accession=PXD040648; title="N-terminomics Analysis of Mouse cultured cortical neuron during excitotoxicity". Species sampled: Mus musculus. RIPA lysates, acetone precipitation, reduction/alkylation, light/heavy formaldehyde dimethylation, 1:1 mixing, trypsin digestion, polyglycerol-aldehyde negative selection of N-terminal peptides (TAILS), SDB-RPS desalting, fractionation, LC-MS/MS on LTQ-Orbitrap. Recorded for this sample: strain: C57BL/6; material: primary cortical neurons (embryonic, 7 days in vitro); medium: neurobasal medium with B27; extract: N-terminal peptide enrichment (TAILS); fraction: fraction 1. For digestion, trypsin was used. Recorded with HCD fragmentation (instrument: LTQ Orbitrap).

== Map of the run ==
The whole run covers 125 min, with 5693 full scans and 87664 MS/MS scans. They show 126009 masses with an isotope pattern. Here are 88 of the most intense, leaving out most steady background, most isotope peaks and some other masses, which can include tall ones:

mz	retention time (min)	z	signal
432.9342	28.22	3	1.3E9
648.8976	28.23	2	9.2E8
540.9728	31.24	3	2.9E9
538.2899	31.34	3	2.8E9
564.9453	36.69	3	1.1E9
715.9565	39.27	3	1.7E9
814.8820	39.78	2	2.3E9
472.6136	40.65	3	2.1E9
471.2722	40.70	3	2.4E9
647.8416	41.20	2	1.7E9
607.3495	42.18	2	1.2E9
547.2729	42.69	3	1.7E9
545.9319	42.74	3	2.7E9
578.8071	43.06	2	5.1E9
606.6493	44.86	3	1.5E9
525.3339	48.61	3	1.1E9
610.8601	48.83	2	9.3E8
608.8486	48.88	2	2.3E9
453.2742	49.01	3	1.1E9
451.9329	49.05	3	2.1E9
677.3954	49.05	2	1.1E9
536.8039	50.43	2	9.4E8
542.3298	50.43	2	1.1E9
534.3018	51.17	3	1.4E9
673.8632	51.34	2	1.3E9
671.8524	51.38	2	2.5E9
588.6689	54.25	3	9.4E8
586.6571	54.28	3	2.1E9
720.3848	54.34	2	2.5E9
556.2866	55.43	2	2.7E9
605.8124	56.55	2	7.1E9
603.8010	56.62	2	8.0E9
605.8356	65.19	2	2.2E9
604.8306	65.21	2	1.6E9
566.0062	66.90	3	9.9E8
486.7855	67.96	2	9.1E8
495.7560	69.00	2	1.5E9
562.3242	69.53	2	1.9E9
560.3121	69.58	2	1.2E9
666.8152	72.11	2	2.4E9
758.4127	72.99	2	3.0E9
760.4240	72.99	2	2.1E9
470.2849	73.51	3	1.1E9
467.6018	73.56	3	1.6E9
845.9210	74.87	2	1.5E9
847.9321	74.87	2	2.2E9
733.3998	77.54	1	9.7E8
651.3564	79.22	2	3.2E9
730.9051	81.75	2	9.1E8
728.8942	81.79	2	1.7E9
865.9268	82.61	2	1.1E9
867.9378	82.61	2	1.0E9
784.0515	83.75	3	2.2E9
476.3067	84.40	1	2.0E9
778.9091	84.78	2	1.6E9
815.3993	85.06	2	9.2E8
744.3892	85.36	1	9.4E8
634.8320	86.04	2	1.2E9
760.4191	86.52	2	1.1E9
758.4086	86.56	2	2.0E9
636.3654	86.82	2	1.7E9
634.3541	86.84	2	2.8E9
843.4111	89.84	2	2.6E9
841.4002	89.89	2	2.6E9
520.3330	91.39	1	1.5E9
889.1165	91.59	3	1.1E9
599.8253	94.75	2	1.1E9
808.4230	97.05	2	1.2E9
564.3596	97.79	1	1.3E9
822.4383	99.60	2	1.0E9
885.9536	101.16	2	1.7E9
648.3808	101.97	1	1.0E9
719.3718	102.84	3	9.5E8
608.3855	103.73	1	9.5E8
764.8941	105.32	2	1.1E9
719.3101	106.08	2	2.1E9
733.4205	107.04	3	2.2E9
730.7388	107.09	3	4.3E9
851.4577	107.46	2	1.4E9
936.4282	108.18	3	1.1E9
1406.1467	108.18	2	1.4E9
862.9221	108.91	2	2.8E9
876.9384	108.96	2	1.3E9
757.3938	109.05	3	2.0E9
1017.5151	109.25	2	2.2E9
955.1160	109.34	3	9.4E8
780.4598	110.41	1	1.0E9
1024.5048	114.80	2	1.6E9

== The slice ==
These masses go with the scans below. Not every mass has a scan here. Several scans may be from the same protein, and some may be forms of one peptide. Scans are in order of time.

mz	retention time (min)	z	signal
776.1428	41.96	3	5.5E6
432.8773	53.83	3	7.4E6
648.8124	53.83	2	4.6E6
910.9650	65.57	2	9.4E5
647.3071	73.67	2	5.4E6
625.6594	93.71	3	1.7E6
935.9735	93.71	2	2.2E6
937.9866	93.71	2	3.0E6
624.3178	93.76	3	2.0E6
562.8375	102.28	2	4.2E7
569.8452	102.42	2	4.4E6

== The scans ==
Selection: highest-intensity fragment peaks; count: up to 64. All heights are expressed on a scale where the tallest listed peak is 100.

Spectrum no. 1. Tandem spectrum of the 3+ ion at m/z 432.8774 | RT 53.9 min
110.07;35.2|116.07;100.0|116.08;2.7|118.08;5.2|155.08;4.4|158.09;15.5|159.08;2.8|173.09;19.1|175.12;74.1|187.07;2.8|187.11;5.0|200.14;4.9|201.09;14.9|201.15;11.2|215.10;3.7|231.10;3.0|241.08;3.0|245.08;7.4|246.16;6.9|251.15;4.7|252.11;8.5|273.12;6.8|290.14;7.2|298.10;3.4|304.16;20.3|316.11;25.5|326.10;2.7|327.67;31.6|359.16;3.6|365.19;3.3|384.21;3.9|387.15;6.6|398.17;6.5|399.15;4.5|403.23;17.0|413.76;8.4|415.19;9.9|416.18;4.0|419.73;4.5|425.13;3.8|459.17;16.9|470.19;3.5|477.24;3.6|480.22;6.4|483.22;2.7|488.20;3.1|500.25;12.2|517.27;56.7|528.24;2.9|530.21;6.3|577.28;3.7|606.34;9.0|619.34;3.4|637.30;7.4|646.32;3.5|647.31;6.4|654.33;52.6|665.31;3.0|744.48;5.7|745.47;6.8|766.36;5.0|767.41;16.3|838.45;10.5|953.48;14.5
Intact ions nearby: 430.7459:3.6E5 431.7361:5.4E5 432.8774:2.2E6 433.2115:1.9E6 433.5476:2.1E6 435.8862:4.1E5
Candidate peptides:
* (+28.03)-DAEDALHNLDR (90%)
Source protein: Serine/arginine-rich splicing factor 10 (Srsf10, Q9R0U0)
Interpreted peaks:
110.07;35.2 "imm H"|116.07;100.0 "a1"|116.08;2.7 "?"|118.08;5.2 "?"|155.08;4.4 "?"|158.09;15.5 "y1-NH3"|159.08;2.8 "DA-CO internal"|173.09;19.1 "AE-CO internal"|175.12;74.1 "y1"|187.07;2.8 "DA internal"|187.11;5.0 "a2"|200.14;4.9 "?"|201.09;14.9 "AE internal"|201.15;11.2 "?"|215.10;3.7 "b2"|231.10;3.0 "?"|241.08;3.0 "?"|245.08;7.4 "ED internal"|246.16;6.9 "?"|251.15;4.7 "LH internal"|252.11;8.5 "HN internal"|273.12;6.8 "y2-NH3"|290.14;7.2 "y2"|298.10;3.4 "AED-H2O internal"|304.16;20.3 "?"|316.11;25.5 "AED internal"|326.10;2.7 "?"|327.67;31.6 "y5^2"|359.16;3.6 "?"|365.19;3.3 "LHN internal"|384.21;3.9 "y6^2"|387.15;6.6 "AEDA internal"|398.17;6.5 "?"|399.15;4.5 "?"|403.23;17.0 "y3"|413.76;8.4 "?"|415.19;9.9 "?"|416.18;4.0 "?"|419.73;4.5 "y7^2"|425.13;3.8 "?"|459.17;16.9 "b4"|470.19;3.5 "?"|477.24;3.6 "y8^2"|480.22;6.4 "HNLD internal"|483.22;2.7 "?"|488.20;3.1 "?"|500.25;12.2 "y4-NH3"|517.27;56.7 "y4"|528.24;2.9 "?"|530.21;6.3 "b5"|577.28;3.7 "y10^2"|606.34;9.0 "?"|619.34;3.4 "?"|637.30;7.4 "y5-NH3"|646.32;3.5 "?"|647.31;6.4 "?"|654.33;52.6 "y5"|665.31;3.0 "?"|744.48;5.7 "?"|745.47;6.8 "?"|766.36;5.0 "?"|767.41;16.3 "y6"|838.45;10.5 "y7"|953.48;14.5 "y8"

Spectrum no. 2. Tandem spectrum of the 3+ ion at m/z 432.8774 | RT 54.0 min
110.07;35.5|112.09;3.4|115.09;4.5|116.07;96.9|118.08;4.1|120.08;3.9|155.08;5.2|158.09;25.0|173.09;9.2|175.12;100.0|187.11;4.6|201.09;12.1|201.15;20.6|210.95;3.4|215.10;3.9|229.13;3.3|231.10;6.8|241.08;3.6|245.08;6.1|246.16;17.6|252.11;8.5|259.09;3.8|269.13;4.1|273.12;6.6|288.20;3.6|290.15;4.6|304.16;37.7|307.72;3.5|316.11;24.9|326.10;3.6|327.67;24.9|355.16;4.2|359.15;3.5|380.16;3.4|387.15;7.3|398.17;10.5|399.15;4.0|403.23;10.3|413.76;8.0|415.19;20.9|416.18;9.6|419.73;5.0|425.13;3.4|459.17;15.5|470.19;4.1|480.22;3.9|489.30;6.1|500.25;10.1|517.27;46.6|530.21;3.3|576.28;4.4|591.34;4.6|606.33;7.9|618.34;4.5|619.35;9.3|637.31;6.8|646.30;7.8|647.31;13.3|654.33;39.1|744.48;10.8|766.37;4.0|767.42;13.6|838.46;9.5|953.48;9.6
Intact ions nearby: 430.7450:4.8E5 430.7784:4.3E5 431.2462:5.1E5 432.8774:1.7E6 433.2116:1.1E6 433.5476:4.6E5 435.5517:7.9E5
The same precursor as scan 1 and at about the same time. Recurring here: scan 1's y3, y4, y5, y5^2, y6, y7, y7^2 and y8.
Candidate peptides:
* (+28.03)-DAEDALHNLDR (90%)
Source protein: Serine/arginine-rich splicing factor 10 (Srsf10, Q9R0U0)
Interpreted peaks:
110.07;35.5 "imm H"|112.09;3.4 "imm R-NH3"|115.09;4.5 "?"|116.07;96.9 "a1"|118.08;4.1 "?"|120.08;3.9 "?"|155.08;5.2 "?"|158.09;25.0 "y1-NH3"|173.09;9.2 "AE-CO internal"|175.12;100.0 "y1"|187.11;4.6 "a2"|201.09;12.1 "AE internal"|201.15;20.6 "?"|210.95;3.4 "?"|215.10;3.9 "b2"|229.13;3.3 "?"|231.10;6.8 "?"|241.08;3.6 "?"|245.08;6.1 "ED internal"|246.16;17.6 "?"|252.11;8.5 "HN internal"|259.09;3.8 "?"|269.13;4.1 "?"|273.12;6.6 "y2-NH3"|288.20;3.6 "?"|290.15;4.6 "y2"|304.16;37.7 "?"|307.72;3.5 "?"|316.11;24.9 "AED internal"|326.10;3.6 "?"|327.67;24.9 "y5^2"|355.16;4.2 "?"|359.15;3.5 "?"|380.16;3.4 "?"|387.15;7.3 "AEDA internal"|398.17;10.5 "?"|399.15;4.0 "?"|403.23;10.3 "y3"|413.76;8.0 "?"|415.19;20.9 "?"|416.18;9.6 "?"|419.73;5.0 "y7^2"|425.13;3.4 "?"|459.17;15.5 "b4"|470.19;4.1 "?"|480.22;3.9 "HNLD internal"|489.30;6.1 "?"|500.25;10.1 "y4-NH3"|517.27;46.6 "y4"|530.21;3.3 "b5"|576.28;4.4 "?"|591.34;4.6 "?"|606.33;7.9 "?"|618.34;4.5 "?"|619.35;9.3 "?"|637.31;6.8 "y5-NH3"|646.30;7.8 "?"|647.31;13.3 "?"|654.33;39.1 "y5"|744.48;10.8 "?"|766.37;4.0 "?"|767.42;13.6 "y6"|838.46;9.5 "y7"|953.48;9.6 "y8"

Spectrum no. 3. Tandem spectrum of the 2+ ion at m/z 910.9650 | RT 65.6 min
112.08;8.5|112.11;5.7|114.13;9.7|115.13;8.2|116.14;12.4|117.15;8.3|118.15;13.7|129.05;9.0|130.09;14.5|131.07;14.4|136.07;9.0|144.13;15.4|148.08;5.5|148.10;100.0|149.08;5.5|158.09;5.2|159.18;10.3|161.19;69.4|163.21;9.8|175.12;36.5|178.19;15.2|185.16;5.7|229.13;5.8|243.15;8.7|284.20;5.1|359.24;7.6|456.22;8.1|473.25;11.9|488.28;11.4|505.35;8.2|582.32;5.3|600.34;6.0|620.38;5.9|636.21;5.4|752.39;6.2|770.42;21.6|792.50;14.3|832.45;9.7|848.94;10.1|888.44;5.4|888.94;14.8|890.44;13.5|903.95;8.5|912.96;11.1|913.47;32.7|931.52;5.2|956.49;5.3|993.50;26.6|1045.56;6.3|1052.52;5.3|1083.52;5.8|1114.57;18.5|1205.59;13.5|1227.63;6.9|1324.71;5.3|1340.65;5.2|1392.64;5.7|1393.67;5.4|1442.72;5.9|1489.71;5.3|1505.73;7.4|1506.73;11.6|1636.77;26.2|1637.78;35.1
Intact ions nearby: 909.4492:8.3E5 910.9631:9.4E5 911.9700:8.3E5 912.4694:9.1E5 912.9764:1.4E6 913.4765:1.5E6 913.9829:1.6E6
Candidate peptides:
* (+28.03)-K(+28.03)MNVSPDVNYEELAR (90%)
Source protein: 26S proteasome regulatory subunit 6A (Psmc3, O88685)
Interpreted peaks:
112.08;8.5 "?"|112.11;5.7 "?"|114.13;9.7 "?"|115.13;8.2 "?"|116.14;12.4 "?"|117.15;8.3 "?"|118.15;13.7 "?"|129.05;9.0 "?"|130.09;14.5 "?"|131.07;14.4 "?"|136.07;9.0 "imm Y"|144.13;15.4 "?"|148.08;5.5 "?"|148.10;100.0 "?"|149.08;5.5 "?"|158.09;5.2 "y1-NH3"|159.18;10.3 "?"|161.19;69.4 "?"|163.21;9.8 "?"|175.12;36.5 "y1"|178.19;15.2 "?"|185.16;5.7 "b1"|229.13;5.8 "y2-NH3"|243.15;8.7 "?"|284.20;5.1 "?"|359.24;7.6 "y3"|456.22;8.1 "?"|473.25;11.9 "?"|488.28;11.4 "y4"|505.35;8.2 "?"|582.32;5.3 "?"|600.34;6.0 "?"|620.38;5.9 "?"|636.21;5.4 "?"|752.39;6.2 "?"|770.42;21.6 "?"|792.50;14.3 "?"|832.45;9.7 "?"|848.94;10.1 "?"|888.44;5.4 "?"|888.94;14.8 "?"|890.44;13.5 "?"|903.95;8.5 "?"|912.96;11.1 "?"|913.47;32.7 "?"|931.52;5.2 "?"|956.49;5.3 "?"|993.50;26.6 "y8"|1045.56;6.3 "?"|1052.52;5.3 "?"|1083.52;5.8 "?"|1114.57;18.5 "?"|1205.59;13.5 "y10"|1227.63;6.9 "?"|1324.71;5.3 "?"|1340.65;5.2 "?"|1392.64;5.7 "?"|1393.67;5.4 "?"|1442.72;5.9 "?"|1489.71;5.3 "?"|1505.73;7.4 "y13"|1506.73;11.6 "y13 M+1"|1636.77;26.2 "y14"|1637.78;35.1 "y14 M+1"

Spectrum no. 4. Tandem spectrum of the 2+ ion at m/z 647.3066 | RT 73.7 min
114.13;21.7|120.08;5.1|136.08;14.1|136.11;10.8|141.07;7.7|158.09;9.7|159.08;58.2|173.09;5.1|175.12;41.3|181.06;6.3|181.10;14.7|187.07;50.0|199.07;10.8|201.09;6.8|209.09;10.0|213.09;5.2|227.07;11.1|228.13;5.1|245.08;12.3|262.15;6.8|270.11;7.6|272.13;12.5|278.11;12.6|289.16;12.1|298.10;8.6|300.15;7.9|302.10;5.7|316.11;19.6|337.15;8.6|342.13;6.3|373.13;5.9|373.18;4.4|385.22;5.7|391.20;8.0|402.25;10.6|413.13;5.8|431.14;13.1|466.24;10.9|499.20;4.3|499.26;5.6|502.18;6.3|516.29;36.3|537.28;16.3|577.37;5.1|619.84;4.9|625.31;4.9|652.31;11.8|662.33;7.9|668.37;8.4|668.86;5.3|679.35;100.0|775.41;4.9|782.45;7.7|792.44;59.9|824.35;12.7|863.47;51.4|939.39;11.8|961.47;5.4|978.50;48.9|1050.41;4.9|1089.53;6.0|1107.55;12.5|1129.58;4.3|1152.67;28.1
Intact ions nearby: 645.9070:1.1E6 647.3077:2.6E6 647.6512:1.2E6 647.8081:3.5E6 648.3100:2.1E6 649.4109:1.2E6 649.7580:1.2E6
Candidate peptides:
* DAEDALYNLNR (99%)
Source protein: a variant or close relative of Serine/arginine-rich splicing factor 10 (Srsf10, Q9R0U0)
Interpreted peaks:
114.13;21.7 "?"|120.08;5.1 "?"|136.08;14.1 "imm Y"|136.11;10.8 "?"|141.07;7.7 "?"|158.09;9.7 "y1-NH3"|159.08;58.2 "a2"|173.09;5.1 "AE-CO internal"|175.12;41.3 "y1"|181.06;6.3 "?"|181.10;14.7 "?"|187.07;50.0 "b2"|199.07;10.8 "?"|201.09;6.8 "AE internal"|209.09;10.0 "?"|213.09;5.2 "?"|227.07;11.1 "ED-H2O internal"|228.13;5.1 "NL internal"|245.08;12.3 "ED internal"|262.15;6.8 "?"|270.11;7.6 "?"|272.13;12.5 "y2-NH3"|278.11;12.6 "YN internal"|289.16;12.1 "y2"|298.10;8.6 "b3-H2O"|300.15;7.9 "DAL internal"|302.10;5.7 "?"|316.11;19.6 "b3"|337.15;8.6 "?"|342.13;6.3 "?"|373.13;5.9 "?"|373.18;4.4 "?"|385.22;5.7 "y3-NH3"|391.20;8.0 "LYN internal"|402.25;10.6 "y3"|413.13;5.8 "b4-H2O"|431.14;13.1 "b4"|466.24;10.9 "?"|499.20;4.3 "?"|499.26;5.6 "y4-NH3"|502.18;6.3 "b5"|516.29;36.3 "y4"|537.28;16.3 "?"|577.37;5.1 "?"|619.84;4.9 "?"|625.31;4.9 "?"|652.31;11.8 "?"|662.33;7.9 "y5-NH3"|668.37;8.4 "?"|668.86;5.3 "?"|679.35;100.0 "y5"|775.41;4.9 "y6-NH3"|782.45;7.7 "?"|792.44;59.9 "y6"|824.35;12.7 "?"|863.47;51.4 "y7"|939.39;11.8 "?"|961.47;5.4 "y8-NH3"|978.50;48.9 "y8"|1050.41;4.9 "?"|1089.53;6.0 "y9-H2O"|1107.55;12.5 "y9"|1129.58;4.3 "?"|1152.67;28.1 "?"

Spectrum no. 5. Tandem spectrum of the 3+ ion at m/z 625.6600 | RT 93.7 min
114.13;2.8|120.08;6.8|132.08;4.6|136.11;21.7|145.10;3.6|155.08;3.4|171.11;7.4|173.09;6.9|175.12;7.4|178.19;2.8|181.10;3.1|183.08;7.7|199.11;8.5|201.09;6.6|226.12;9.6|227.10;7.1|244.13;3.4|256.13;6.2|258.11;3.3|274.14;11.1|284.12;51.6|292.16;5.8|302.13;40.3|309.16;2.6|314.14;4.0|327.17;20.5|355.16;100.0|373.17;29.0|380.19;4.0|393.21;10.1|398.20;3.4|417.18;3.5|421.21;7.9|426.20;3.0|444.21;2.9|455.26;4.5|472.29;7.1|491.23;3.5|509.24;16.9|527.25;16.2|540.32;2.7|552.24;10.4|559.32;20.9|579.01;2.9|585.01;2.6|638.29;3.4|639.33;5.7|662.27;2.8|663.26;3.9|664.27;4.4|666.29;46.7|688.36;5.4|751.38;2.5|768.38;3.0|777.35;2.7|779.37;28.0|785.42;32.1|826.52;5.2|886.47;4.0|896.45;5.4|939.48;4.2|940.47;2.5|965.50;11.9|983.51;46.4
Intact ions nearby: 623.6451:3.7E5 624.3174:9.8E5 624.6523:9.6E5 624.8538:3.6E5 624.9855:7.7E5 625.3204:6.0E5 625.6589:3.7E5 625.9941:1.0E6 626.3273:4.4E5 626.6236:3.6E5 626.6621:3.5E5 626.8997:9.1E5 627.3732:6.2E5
Candidate peptides:
* (+32.06)-MQEMNLLPTPESPVTR (90%)
Source protein: 26S proteasome regulatory subunit 6A (Psmc3, O88685)
Interpreted peaks:
114.13;2.8 "?"|120.08;6.8 "?"|132.08;4.6 "?"|136.11;21.7 "a1"|145.10;3.6 "?"|155.08;3.4 "?"|171.11;7.4 "?"|173.09;6.9 "?"|175.12;7.4 "y1"|178.19;2.8 "?"|181.10;3.1 "?"|183.08;7.7 "?"|199.11;8.5 "?"|201.09;6.6 "?"|226.12;9.6 "?"|227.10;7.1 "?"|244.13;3.4 "?"|256.13;6.2 "?"|258.11;3.3 "?"|274.14;11.1 "?"|284.12;51.6 "?"|292.16;5.8 "b2"|302.13;40.3 "?"|309.16;2.6 "?"|314.14;4.0 "PES internal"|327.17;20.5 "?"|355.16;100.0 "?"|373.17;29.0 "?"|380.19;4.0 "?"|393.21;10.1 "y7^2"|398.20;3.4 "?"|417.18;3.5 "?"|421.21;7.9 "b3"|426.20;3.0 "?"|444.21;2.9 "?"|455.26;4.5 "y4-NH3"|472.29;7.1 "y4"|491.23;3.5 "?"|509.24;16.9 "?"|527.25;16.2 "?"|540.32;2.7 "?"|552.24;10.4 "b4"|559.32;20.9 "y5"|579.01;2.9 "?"|585.01;2.6 "?"|638.29;3.4 "a5"|639.33;5.7 "?"|662.27;2.8 "?"|663.26;3.9 "?"|664.27;4.4 "?"|666.29;46.7 "b5"|688.36;5.4 "y6"|751.38;2.5 "a6"|768.38;3.0 "y7-NH3"|777.35;2.7 "?"|779.37;28.0 "b6"|785.42;32.1 "y7"|826.52;5.2 "?"|886.47;4.0 "y8"|896.45;5.4 "?"|939.48;4.2 "?"|940.47;2.5 "?"|965.50;11.9 "y9-H2O"|983.51;46.4 "y9"

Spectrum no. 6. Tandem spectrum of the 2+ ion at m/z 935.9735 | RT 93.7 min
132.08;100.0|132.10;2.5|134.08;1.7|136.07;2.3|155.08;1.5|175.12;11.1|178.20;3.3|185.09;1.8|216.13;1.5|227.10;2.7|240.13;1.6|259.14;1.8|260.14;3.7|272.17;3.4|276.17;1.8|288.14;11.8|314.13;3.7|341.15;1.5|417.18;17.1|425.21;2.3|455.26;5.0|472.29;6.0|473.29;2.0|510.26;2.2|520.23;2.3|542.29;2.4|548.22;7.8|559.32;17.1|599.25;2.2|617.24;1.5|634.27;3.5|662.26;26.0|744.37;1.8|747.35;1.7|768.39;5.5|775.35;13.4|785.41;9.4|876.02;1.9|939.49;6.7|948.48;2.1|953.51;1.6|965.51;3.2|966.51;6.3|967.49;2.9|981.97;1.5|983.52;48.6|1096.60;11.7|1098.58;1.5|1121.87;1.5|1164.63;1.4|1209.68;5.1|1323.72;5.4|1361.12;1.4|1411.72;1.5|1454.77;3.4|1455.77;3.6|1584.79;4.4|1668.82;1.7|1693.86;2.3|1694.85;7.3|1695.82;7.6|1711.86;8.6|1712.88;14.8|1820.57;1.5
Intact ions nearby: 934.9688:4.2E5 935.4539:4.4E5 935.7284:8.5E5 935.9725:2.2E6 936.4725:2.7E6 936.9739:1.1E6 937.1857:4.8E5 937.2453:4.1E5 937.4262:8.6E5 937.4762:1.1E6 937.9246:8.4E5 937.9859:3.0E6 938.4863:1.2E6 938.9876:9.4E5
Against scan 5, the neutral mass is about 4.03 Da lighter. Recurring here: scan 5's y1, y4, y5, y7 and y9. Moved by the same mass: that scan's b2 to 288.14, b3 to 417.18, b4 to 548.22, b5 to 662.26, b6 to 775.35.
Candidate peptides:
* (+28.03)-MQEMNLLPTPESPVTR (90%)
Source protein: 26S proteasome regulatory subunit 6A (Psmc3, O88685)
Interpreted peaks:
132.08;100.0 "a1"|132.10;2.5 "?"|134.08;1.7 "?"|136.07;2.3 "?"|155.08;1.5 "?"|175.12;11.1 "y1"|178.20;3.3 "?"|185.09;1.8 "SP internal"|216.13;1.5 "?"|227.10;2.7 "PE internal"|240.13;1.6 "?"|259.14;1.8 "y2-NH3"|260.14;3.7 "a2"|272.17;3.4 "?"|276.17;1.8 "y2"|288.14;11.8 "b2"|314.13;3.7 "PES internal"|341.15;1.5 "?"|417.18;17.1 "b3"|425.21;2.3 "PTPE internal"|455.26;5.0 "y4-NH3"|472.29;6.0 "y4"|473.29;2.0 "?"|510.26;2.2 "PESPV internal"|520.23;2.3 "a4"|542.29;2.4 "y5-NH3"|548.22;7.8 "b4"|559.32;17.1 "y5"|599.25;2.2 "?"|617.24;1.5 "?"|634.27;3.5 "a5"|662.26;26.0 "b5"|744.37;1.8 "?"|747.35;1.7 "a6"|768.39;5.5 "y7-NH3"|775.35;13.4 "b6"|785.41;9.4 "y7"|876.02;1.9 "?"|939.49;6.7 "?"|948.48;2.1 "?"|953.51;1.6 "?"|965.51;3.2 "y9-H2O"|966.51;6.3 "?"|967.49;2.9 "?"|981.97;1.5 "?"|983.52;48.6 "y9"|1096.60;11.7 "y10"|1098.58;1.5 "?"|1121.87;1.5 "?"|1164.63;1.4 "?"|1209.68;5.1 "y11"|1323.72;5.4 "y12"|1361.12;1.4 "?"|1411.72;1.5 "?"|1454.77;3.4 "y13"|1455.77;3.6 "y13 M+1"|1584.79;4.4 "?"|1668.82;1.7 "?"|1693.86;2.3 "y15-H2O"|1694.85;7.3 "y15-NH3"|1695.82;7.6 "?"|1711.86;8.6 "y15"|1712.88;14.8 "y15 M+1"|1820.57;1.5 "?"

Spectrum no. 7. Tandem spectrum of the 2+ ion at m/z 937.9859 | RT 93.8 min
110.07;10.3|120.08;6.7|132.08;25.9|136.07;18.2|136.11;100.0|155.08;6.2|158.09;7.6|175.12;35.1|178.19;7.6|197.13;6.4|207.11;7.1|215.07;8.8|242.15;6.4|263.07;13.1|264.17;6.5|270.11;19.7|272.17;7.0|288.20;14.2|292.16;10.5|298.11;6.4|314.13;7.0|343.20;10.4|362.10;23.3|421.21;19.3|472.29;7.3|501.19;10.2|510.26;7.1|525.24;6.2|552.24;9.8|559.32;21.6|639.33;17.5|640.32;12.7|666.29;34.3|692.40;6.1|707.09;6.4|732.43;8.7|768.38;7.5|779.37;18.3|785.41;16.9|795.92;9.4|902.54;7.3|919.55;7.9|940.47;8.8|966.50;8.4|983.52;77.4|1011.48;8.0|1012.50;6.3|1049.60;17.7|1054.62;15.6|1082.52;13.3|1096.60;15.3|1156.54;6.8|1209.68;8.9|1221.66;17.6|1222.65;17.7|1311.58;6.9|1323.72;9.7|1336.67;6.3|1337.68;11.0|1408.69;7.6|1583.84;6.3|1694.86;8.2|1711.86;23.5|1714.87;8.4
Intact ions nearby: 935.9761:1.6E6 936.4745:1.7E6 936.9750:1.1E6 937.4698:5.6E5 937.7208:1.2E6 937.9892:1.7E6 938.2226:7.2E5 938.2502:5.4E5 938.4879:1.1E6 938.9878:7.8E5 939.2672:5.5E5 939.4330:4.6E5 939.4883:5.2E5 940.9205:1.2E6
The same neutral mass as scan 5, in a different charge state and at about the same time. Recurring here: that scan's b4, b5, b6, y1, y4, y5, y7 and y9.
Candidate peptides:
* (+32.06)-MQEMNLLPTPESPVTR (90%)
Source protein: 26S proteasome regulatory subunit 6A (Psmc3, O88685)
Interpreted peaks:
110.07;10.3 "?"|120.08;6.7 "?"|132.08;25.9 "?"|136.07;18.2 "?"|136.11;100.0 "a1"|155.08;6.2 "?"|158.09;7.6 "y1-NH3"|175.12;35.1 "y1"|178.19;7.6 "?"|197.13;6.4 "PV internal"|207.11;7.1 "?"|215.07;8.8 "?"|242.15;6.4 "?"|263.07;13.1 "?"|264.17;6.5 "a2"|270.11;19.7 "?"|272.17;7.0 "?"|288.20;14.2 "?"|292.16;10.5 "b2"|298.11;6.4 "?"|314.13;7.0 "PES internal"|343.20;10.4 "?"|362.10;23.3 "?"|421.21;19.3 "b3"|472.29;7.3 "y4"|501.19;10.2 "?"|510.26;7.1 "PESPV internal"|525.24;6.2 "?"|552.24;9.8 "b4"|559.32;21.6 "y5"|639.33;17.5 "?"|640.32;12.7 "?"|666.29;34.3 "b5"|692.40;6.1 "?"|707.09;6.4 "?"|732.43;8.7 "?"|768.38;7.5 "y7-NH3"|779.37;18.3 "b6"|785.41;16.9 "y7"|795.92;9.4 "?"|902.54;7.3 "?"|919.55;7.9 "?"|940.47;8.8 "?"|966.50;8.4 "y9-NH3"|983.52;77.4 "y9"|1011.48;8.0 "?"|1012.50;6.3 "?"|1049.60;17.7 "?"|1054.62;15.6 "?"|1082.52;13.3 "?"|1096.60;15.3 "y10"|1156.54;6.8 "?"|1209.68;8.9 "y11"|1221.66;17.6 "?"|1222.65;17.7 "?"|1311.58;6.9 "?"|1323.72;9.7 "y12"|1336.67;6.3 "?"|1337.68;11.0 "?"|1408.69;7.6 "?"|1583.84;6.3 "?"|1694.86;8.2 "y15-NH3"|1711.86;23.5 "y15"|1714.87;8.4 "?"

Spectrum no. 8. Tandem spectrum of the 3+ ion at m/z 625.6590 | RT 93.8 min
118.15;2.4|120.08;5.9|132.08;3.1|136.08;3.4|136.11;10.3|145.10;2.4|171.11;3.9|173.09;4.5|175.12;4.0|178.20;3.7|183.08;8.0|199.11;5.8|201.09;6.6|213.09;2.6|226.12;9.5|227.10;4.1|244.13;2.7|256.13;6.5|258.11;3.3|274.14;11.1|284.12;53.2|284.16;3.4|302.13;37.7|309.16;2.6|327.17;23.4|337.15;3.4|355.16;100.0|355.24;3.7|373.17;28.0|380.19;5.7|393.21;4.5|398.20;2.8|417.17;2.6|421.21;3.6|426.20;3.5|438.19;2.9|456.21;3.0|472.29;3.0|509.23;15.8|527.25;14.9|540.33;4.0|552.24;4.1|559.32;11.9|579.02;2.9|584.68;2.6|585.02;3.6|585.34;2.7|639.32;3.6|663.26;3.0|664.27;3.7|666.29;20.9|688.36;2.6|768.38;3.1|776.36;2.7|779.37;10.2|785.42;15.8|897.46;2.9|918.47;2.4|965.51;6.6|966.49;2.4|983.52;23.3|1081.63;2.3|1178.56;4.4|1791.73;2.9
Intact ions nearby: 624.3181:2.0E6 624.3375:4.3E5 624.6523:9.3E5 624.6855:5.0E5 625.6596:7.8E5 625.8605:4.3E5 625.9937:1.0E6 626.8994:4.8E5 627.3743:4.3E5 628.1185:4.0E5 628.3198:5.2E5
The same neutral mass as scan 7, at another charge and at about the same time. The peaks in common include that scan's b4, b5, b6, y1, y4, y5, y7 and y9.
Candidate peptides:
* (+32.06)-MQEMNLLPTPESPVTR (90%)
Source protein: 26S proteasome regulatory subunit 6A (Psmc3, O88685)
Interpreted peaks:
118.15;2.4 "?"|120.08;5.9 "?"|132.08;3.1 "?"|136.08;3.4 "?"|136.11;10.3 "a1"|145.10;2.4 "?"|171.11;3.9 "?"|173.09;4.5 "?"|175.12;4.0 "y1"|178.20;3.7 "?"|183.08;8.0 "?"|199.11;5.8 "?"|201.09;6.6 "?"|213.09;2.6 "?"|226.12;9.5 "?"|227.10;4.1 "?"|244.13;2.7 "?"|256.13;6.5 "?"|258.11;3.3 "?"|274.14;11.1 "?"|284.12;53.2 "?"|284.16;3.4 "SPV internal"|302.13;37.7 "?"|309.16;2.6 "?"|327.17;23.4 "?"|337.15;3.4 "?"|355.16;100.0 "?"|355.24;3.7 "?"|373.17;28.0 "?"|380.19;5.7 "?"|393.21;4.5 "y7^2"|398.20;2.8 "?"|417.17;2.6 "?"|421.21;3.6 "b3"|426.20;3.5 "?"|438.19;2.9 "?"|456.21;3.0 "?"|472.29;3.0 "y4"|509.23;15.8 "?"|527.25;14.9 "?"|540.33;4.0 "?"|552.24;4.1 "b4"|559.32;11.9 "y5"|579.02;2.9 "?"|584.68;2.6 "?"|585.02;3.6 "?"|585.34;2.7 "?"|639.32;3.6 "?"|663.26;3.0 "?"|664.27;3.7 "?"|666.29;20.9 "b5"|688.36;2.6 "y6"|768.38;3.1 "y7-NH3"|776.36;2.7 "?"|779.37;10.2 "b6"|785.42;15.8 "y7"|897.46;2.9 "?"|918.47;2.4 "?"|965.51;6.6 "y9-H2O"|966.49;2.4 "y9-NH3"|983.52;23.3 "y9"|1081.63;2.3 "?"|1178.56;4.4 "?"|1791.73;2.9 "?"

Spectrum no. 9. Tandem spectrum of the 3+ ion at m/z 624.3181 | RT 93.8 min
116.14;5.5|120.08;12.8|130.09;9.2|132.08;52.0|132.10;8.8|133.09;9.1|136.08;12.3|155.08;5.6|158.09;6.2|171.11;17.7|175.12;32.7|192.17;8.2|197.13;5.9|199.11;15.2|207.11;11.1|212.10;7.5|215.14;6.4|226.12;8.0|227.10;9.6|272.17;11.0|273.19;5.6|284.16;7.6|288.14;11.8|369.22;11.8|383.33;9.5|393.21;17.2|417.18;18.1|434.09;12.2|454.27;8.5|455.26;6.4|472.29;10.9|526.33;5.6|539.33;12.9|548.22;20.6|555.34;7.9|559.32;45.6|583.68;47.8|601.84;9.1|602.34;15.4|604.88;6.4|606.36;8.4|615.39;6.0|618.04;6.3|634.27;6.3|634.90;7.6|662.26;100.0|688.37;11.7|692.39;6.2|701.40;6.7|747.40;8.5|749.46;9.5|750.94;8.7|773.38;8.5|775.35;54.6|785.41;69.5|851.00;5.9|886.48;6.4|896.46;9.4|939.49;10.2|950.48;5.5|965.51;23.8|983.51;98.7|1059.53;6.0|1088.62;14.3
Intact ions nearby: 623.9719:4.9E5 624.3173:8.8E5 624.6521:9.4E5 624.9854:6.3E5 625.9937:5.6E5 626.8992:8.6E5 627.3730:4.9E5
The same neutral mass as scan 6, in a different charge state and at about the same time. Shared peaks include that scan's b4, b5, b6, y1, y4, y5, y7 and y9.
Candidate peptides:
* (+28.03)-MQEMNLLPTPESPVTR (90%)
Source protein: 26S proteasome regulatory subunit 6A (Psmc3, O88685)
Interpreted peaks:
116.14;5.5 "?"|120.08;12.8 "?"|130.09;9.2 "?"|132.08;52.0 "a1"|132.10;8.8 "?"|133.09;9.1 "?"|136.08;12.3 "?"|155.08;5.6 "?"|158.09;6.2 "y1-NH3"|171.11;17.7 "PT-CO internal"|175.12;32.7 "y1"|192.17;8.2 "?"|197.13;5.9 "PV internal"|199.11;15.2 "PT internal"|207.11;11.1 "?"|212.10;7.5 "?"|215.14;6.4 "?"|226.12;8.0 "?"|227.10;9.6 "PE internal"|272.17;11.0 "?"|273.19;5.6 "?"|284.16;7.6 "SPV internal"|288.14;11.8 "b2"|369.22;11.8 "?"|383.33;9.5 "?"|393.21;17.2 "y7^2"|417.18;18.1 "b3"|434.09;12.2 "?"|454.27;8.5 "y4-H2O"|455.26;6.4 "y4-NH3"|472.29;10.9 "y4"|526.33;5.6 "?"|539.33;12.9 "?"|548.22;20.6 "b4"|555.34;7.9 "?"|559.32;45.6 "y5"|583.68;47.8 "?"|601.84;9.1 "?"|602.34;15.4 "?"|604.88;6.4 "?"|606.36;8.4 "?"|615.39;6.0 "?"|618.04;6.3 "?"|634.27;6.3 "a5"|634.90;7.6 "?"|662.26;100.0 "b5"|688.37;11.7 "y6"|692.39;6.2 "?"|701.40;6.7 "?"|747.40;8.5 "?"|749.46;9.5 "?"|750.94;8.7 "?"|773.38;8.5 "?"|775.35;54.6 "b6"|785.41;69.5 "y7"|851.00;5.9 "?"|886.48;6.4 "y8"|896.46;9.4 "?"|939.49;10.2 "?"|950.48;5.5 "?"|965.51;23.8 "y9-H2O"|983.51;98.7 "y9"|1059.53;6.0 "?"|1088.62;14.3 "?"

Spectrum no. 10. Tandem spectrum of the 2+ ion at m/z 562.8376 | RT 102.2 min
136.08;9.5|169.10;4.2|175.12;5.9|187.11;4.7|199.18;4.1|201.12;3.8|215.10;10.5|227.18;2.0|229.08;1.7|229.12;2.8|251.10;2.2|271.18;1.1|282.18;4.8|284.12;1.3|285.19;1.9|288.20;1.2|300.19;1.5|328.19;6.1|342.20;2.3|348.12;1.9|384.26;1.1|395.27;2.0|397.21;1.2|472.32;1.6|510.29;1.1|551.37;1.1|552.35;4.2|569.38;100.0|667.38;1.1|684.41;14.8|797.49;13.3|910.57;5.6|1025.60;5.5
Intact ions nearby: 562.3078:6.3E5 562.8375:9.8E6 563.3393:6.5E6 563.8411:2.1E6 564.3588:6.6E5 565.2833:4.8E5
Candidate peptides:
* VDILDPALLR (99%)
Source protein: 26S proteasome regulatory subunit 6A (Psmc3, O88685)
Interpreted peaks:
136.08;9.5 "?"|169.10;4.2 "PA internal"|175.12;5.9 "y1"|187.11;4.7 "a2"|199.18;4.1 "IL-CO internal"|201.12;3.8 "DI-CO internal"|215.10;10.5 "b2"|227.18;2.0 "IL internal"|229.08;1.7 "?"|229.12;2.8 "DI internal"|251.10;2.2 "?"|271.18;1.1 "y2-NH3"|282.18;4.8 "PAL internal"|284.12;1.3 "DPA internal"|285.19;1.9 "y5^2"|288.20;1.2 "y2"|300.19;1.5 "a3"|328.19;6.1 "b3"|342.20;2.3 "DIL internal"|348.12;1.9 "?"|384.26;1.1 "y3-NH3"|395.27;2.0 "PALL internal"|397.21;1.2 "LDPA internal"|472.32;1.6 "y4"|510.29;1.1 "?"|551.37;1.1 "?"|552.35;4.2 "y5-NH3"|569.38;100.0 "y5"|667.38;1.1 "y6-NH3"|684.41;14.8 "y6"|797.49;13.3 "y7"|910.57;5.6 "y8"|1025.60;5.5 "y9"

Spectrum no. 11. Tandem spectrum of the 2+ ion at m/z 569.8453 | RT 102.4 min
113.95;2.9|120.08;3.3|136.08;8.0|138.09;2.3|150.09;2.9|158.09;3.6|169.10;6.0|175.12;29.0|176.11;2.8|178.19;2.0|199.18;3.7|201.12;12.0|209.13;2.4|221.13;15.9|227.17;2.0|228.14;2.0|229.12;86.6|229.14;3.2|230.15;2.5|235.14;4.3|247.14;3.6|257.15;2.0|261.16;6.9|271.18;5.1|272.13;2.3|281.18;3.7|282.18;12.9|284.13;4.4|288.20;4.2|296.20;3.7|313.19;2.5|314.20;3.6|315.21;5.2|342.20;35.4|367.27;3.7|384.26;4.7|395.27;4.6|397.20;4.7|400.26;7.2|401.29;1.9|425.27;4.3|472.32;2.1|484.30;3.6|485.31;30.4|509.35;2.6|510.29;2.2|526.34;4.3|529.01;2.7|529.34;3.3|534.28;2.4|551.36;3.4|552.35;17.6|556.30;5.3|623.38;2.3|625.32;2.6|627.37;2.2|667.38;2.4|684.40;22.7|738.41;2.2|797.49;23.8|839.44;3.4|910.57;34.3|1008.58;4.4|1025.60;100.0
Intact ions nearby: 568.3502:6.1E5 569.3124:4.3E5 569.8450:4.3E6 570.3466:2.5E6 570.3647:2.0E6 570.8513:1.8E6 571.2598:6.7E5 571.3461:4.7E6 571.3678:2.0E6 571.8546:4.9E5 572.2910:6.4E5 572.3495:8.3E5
Candidate peptides: no peptide assigned

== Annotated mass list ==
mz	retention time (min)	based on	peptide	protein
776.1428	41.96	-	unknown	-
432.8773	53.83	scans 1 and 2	(+28.03)-DAEDALHNLDR	Srsf10
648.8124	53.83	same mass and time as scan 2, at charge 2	(+28.03)-DAEDALHNLDR	Srsf10
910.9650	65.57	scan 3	(+28.03)-K(+28.03)MNVSPDVNYEELAR	Psmc3
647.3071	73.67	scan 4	DAEDALYNLNR	a variant or close relative of Srsf10
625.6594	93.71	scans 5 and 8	(+32.06)-MQEMNLLPTPESPVTR	Psmc3
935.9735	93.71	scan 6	(+28.03)-MQEMNLLPTPESPVTR	Psmc3
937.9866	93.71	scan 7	(+32.06)-MQEMNLLPTPESPVTR	Psmc3
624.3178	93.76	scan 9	(+28.03)-MQEMNLLPTPESPVTR	Psmc3
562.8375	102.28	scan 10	VDILDPALLR	Psmc3
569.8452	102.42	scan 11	unknown	-

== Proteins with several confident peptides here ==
- Scans 1, 2 and 4: 2 peptides of Serine/arginine-rich splicing factor 10 (Srsf10, Q9R0U0) or of its close relatives.
- Scans 3, 5, 6, 7, 8, 9 and 10: 3 peptides of 26S proteasome regulatory subunit 6A (Psmc3, O88685). These scans cover residues 1-16, 338-347 and 375-389 of its 442 residues.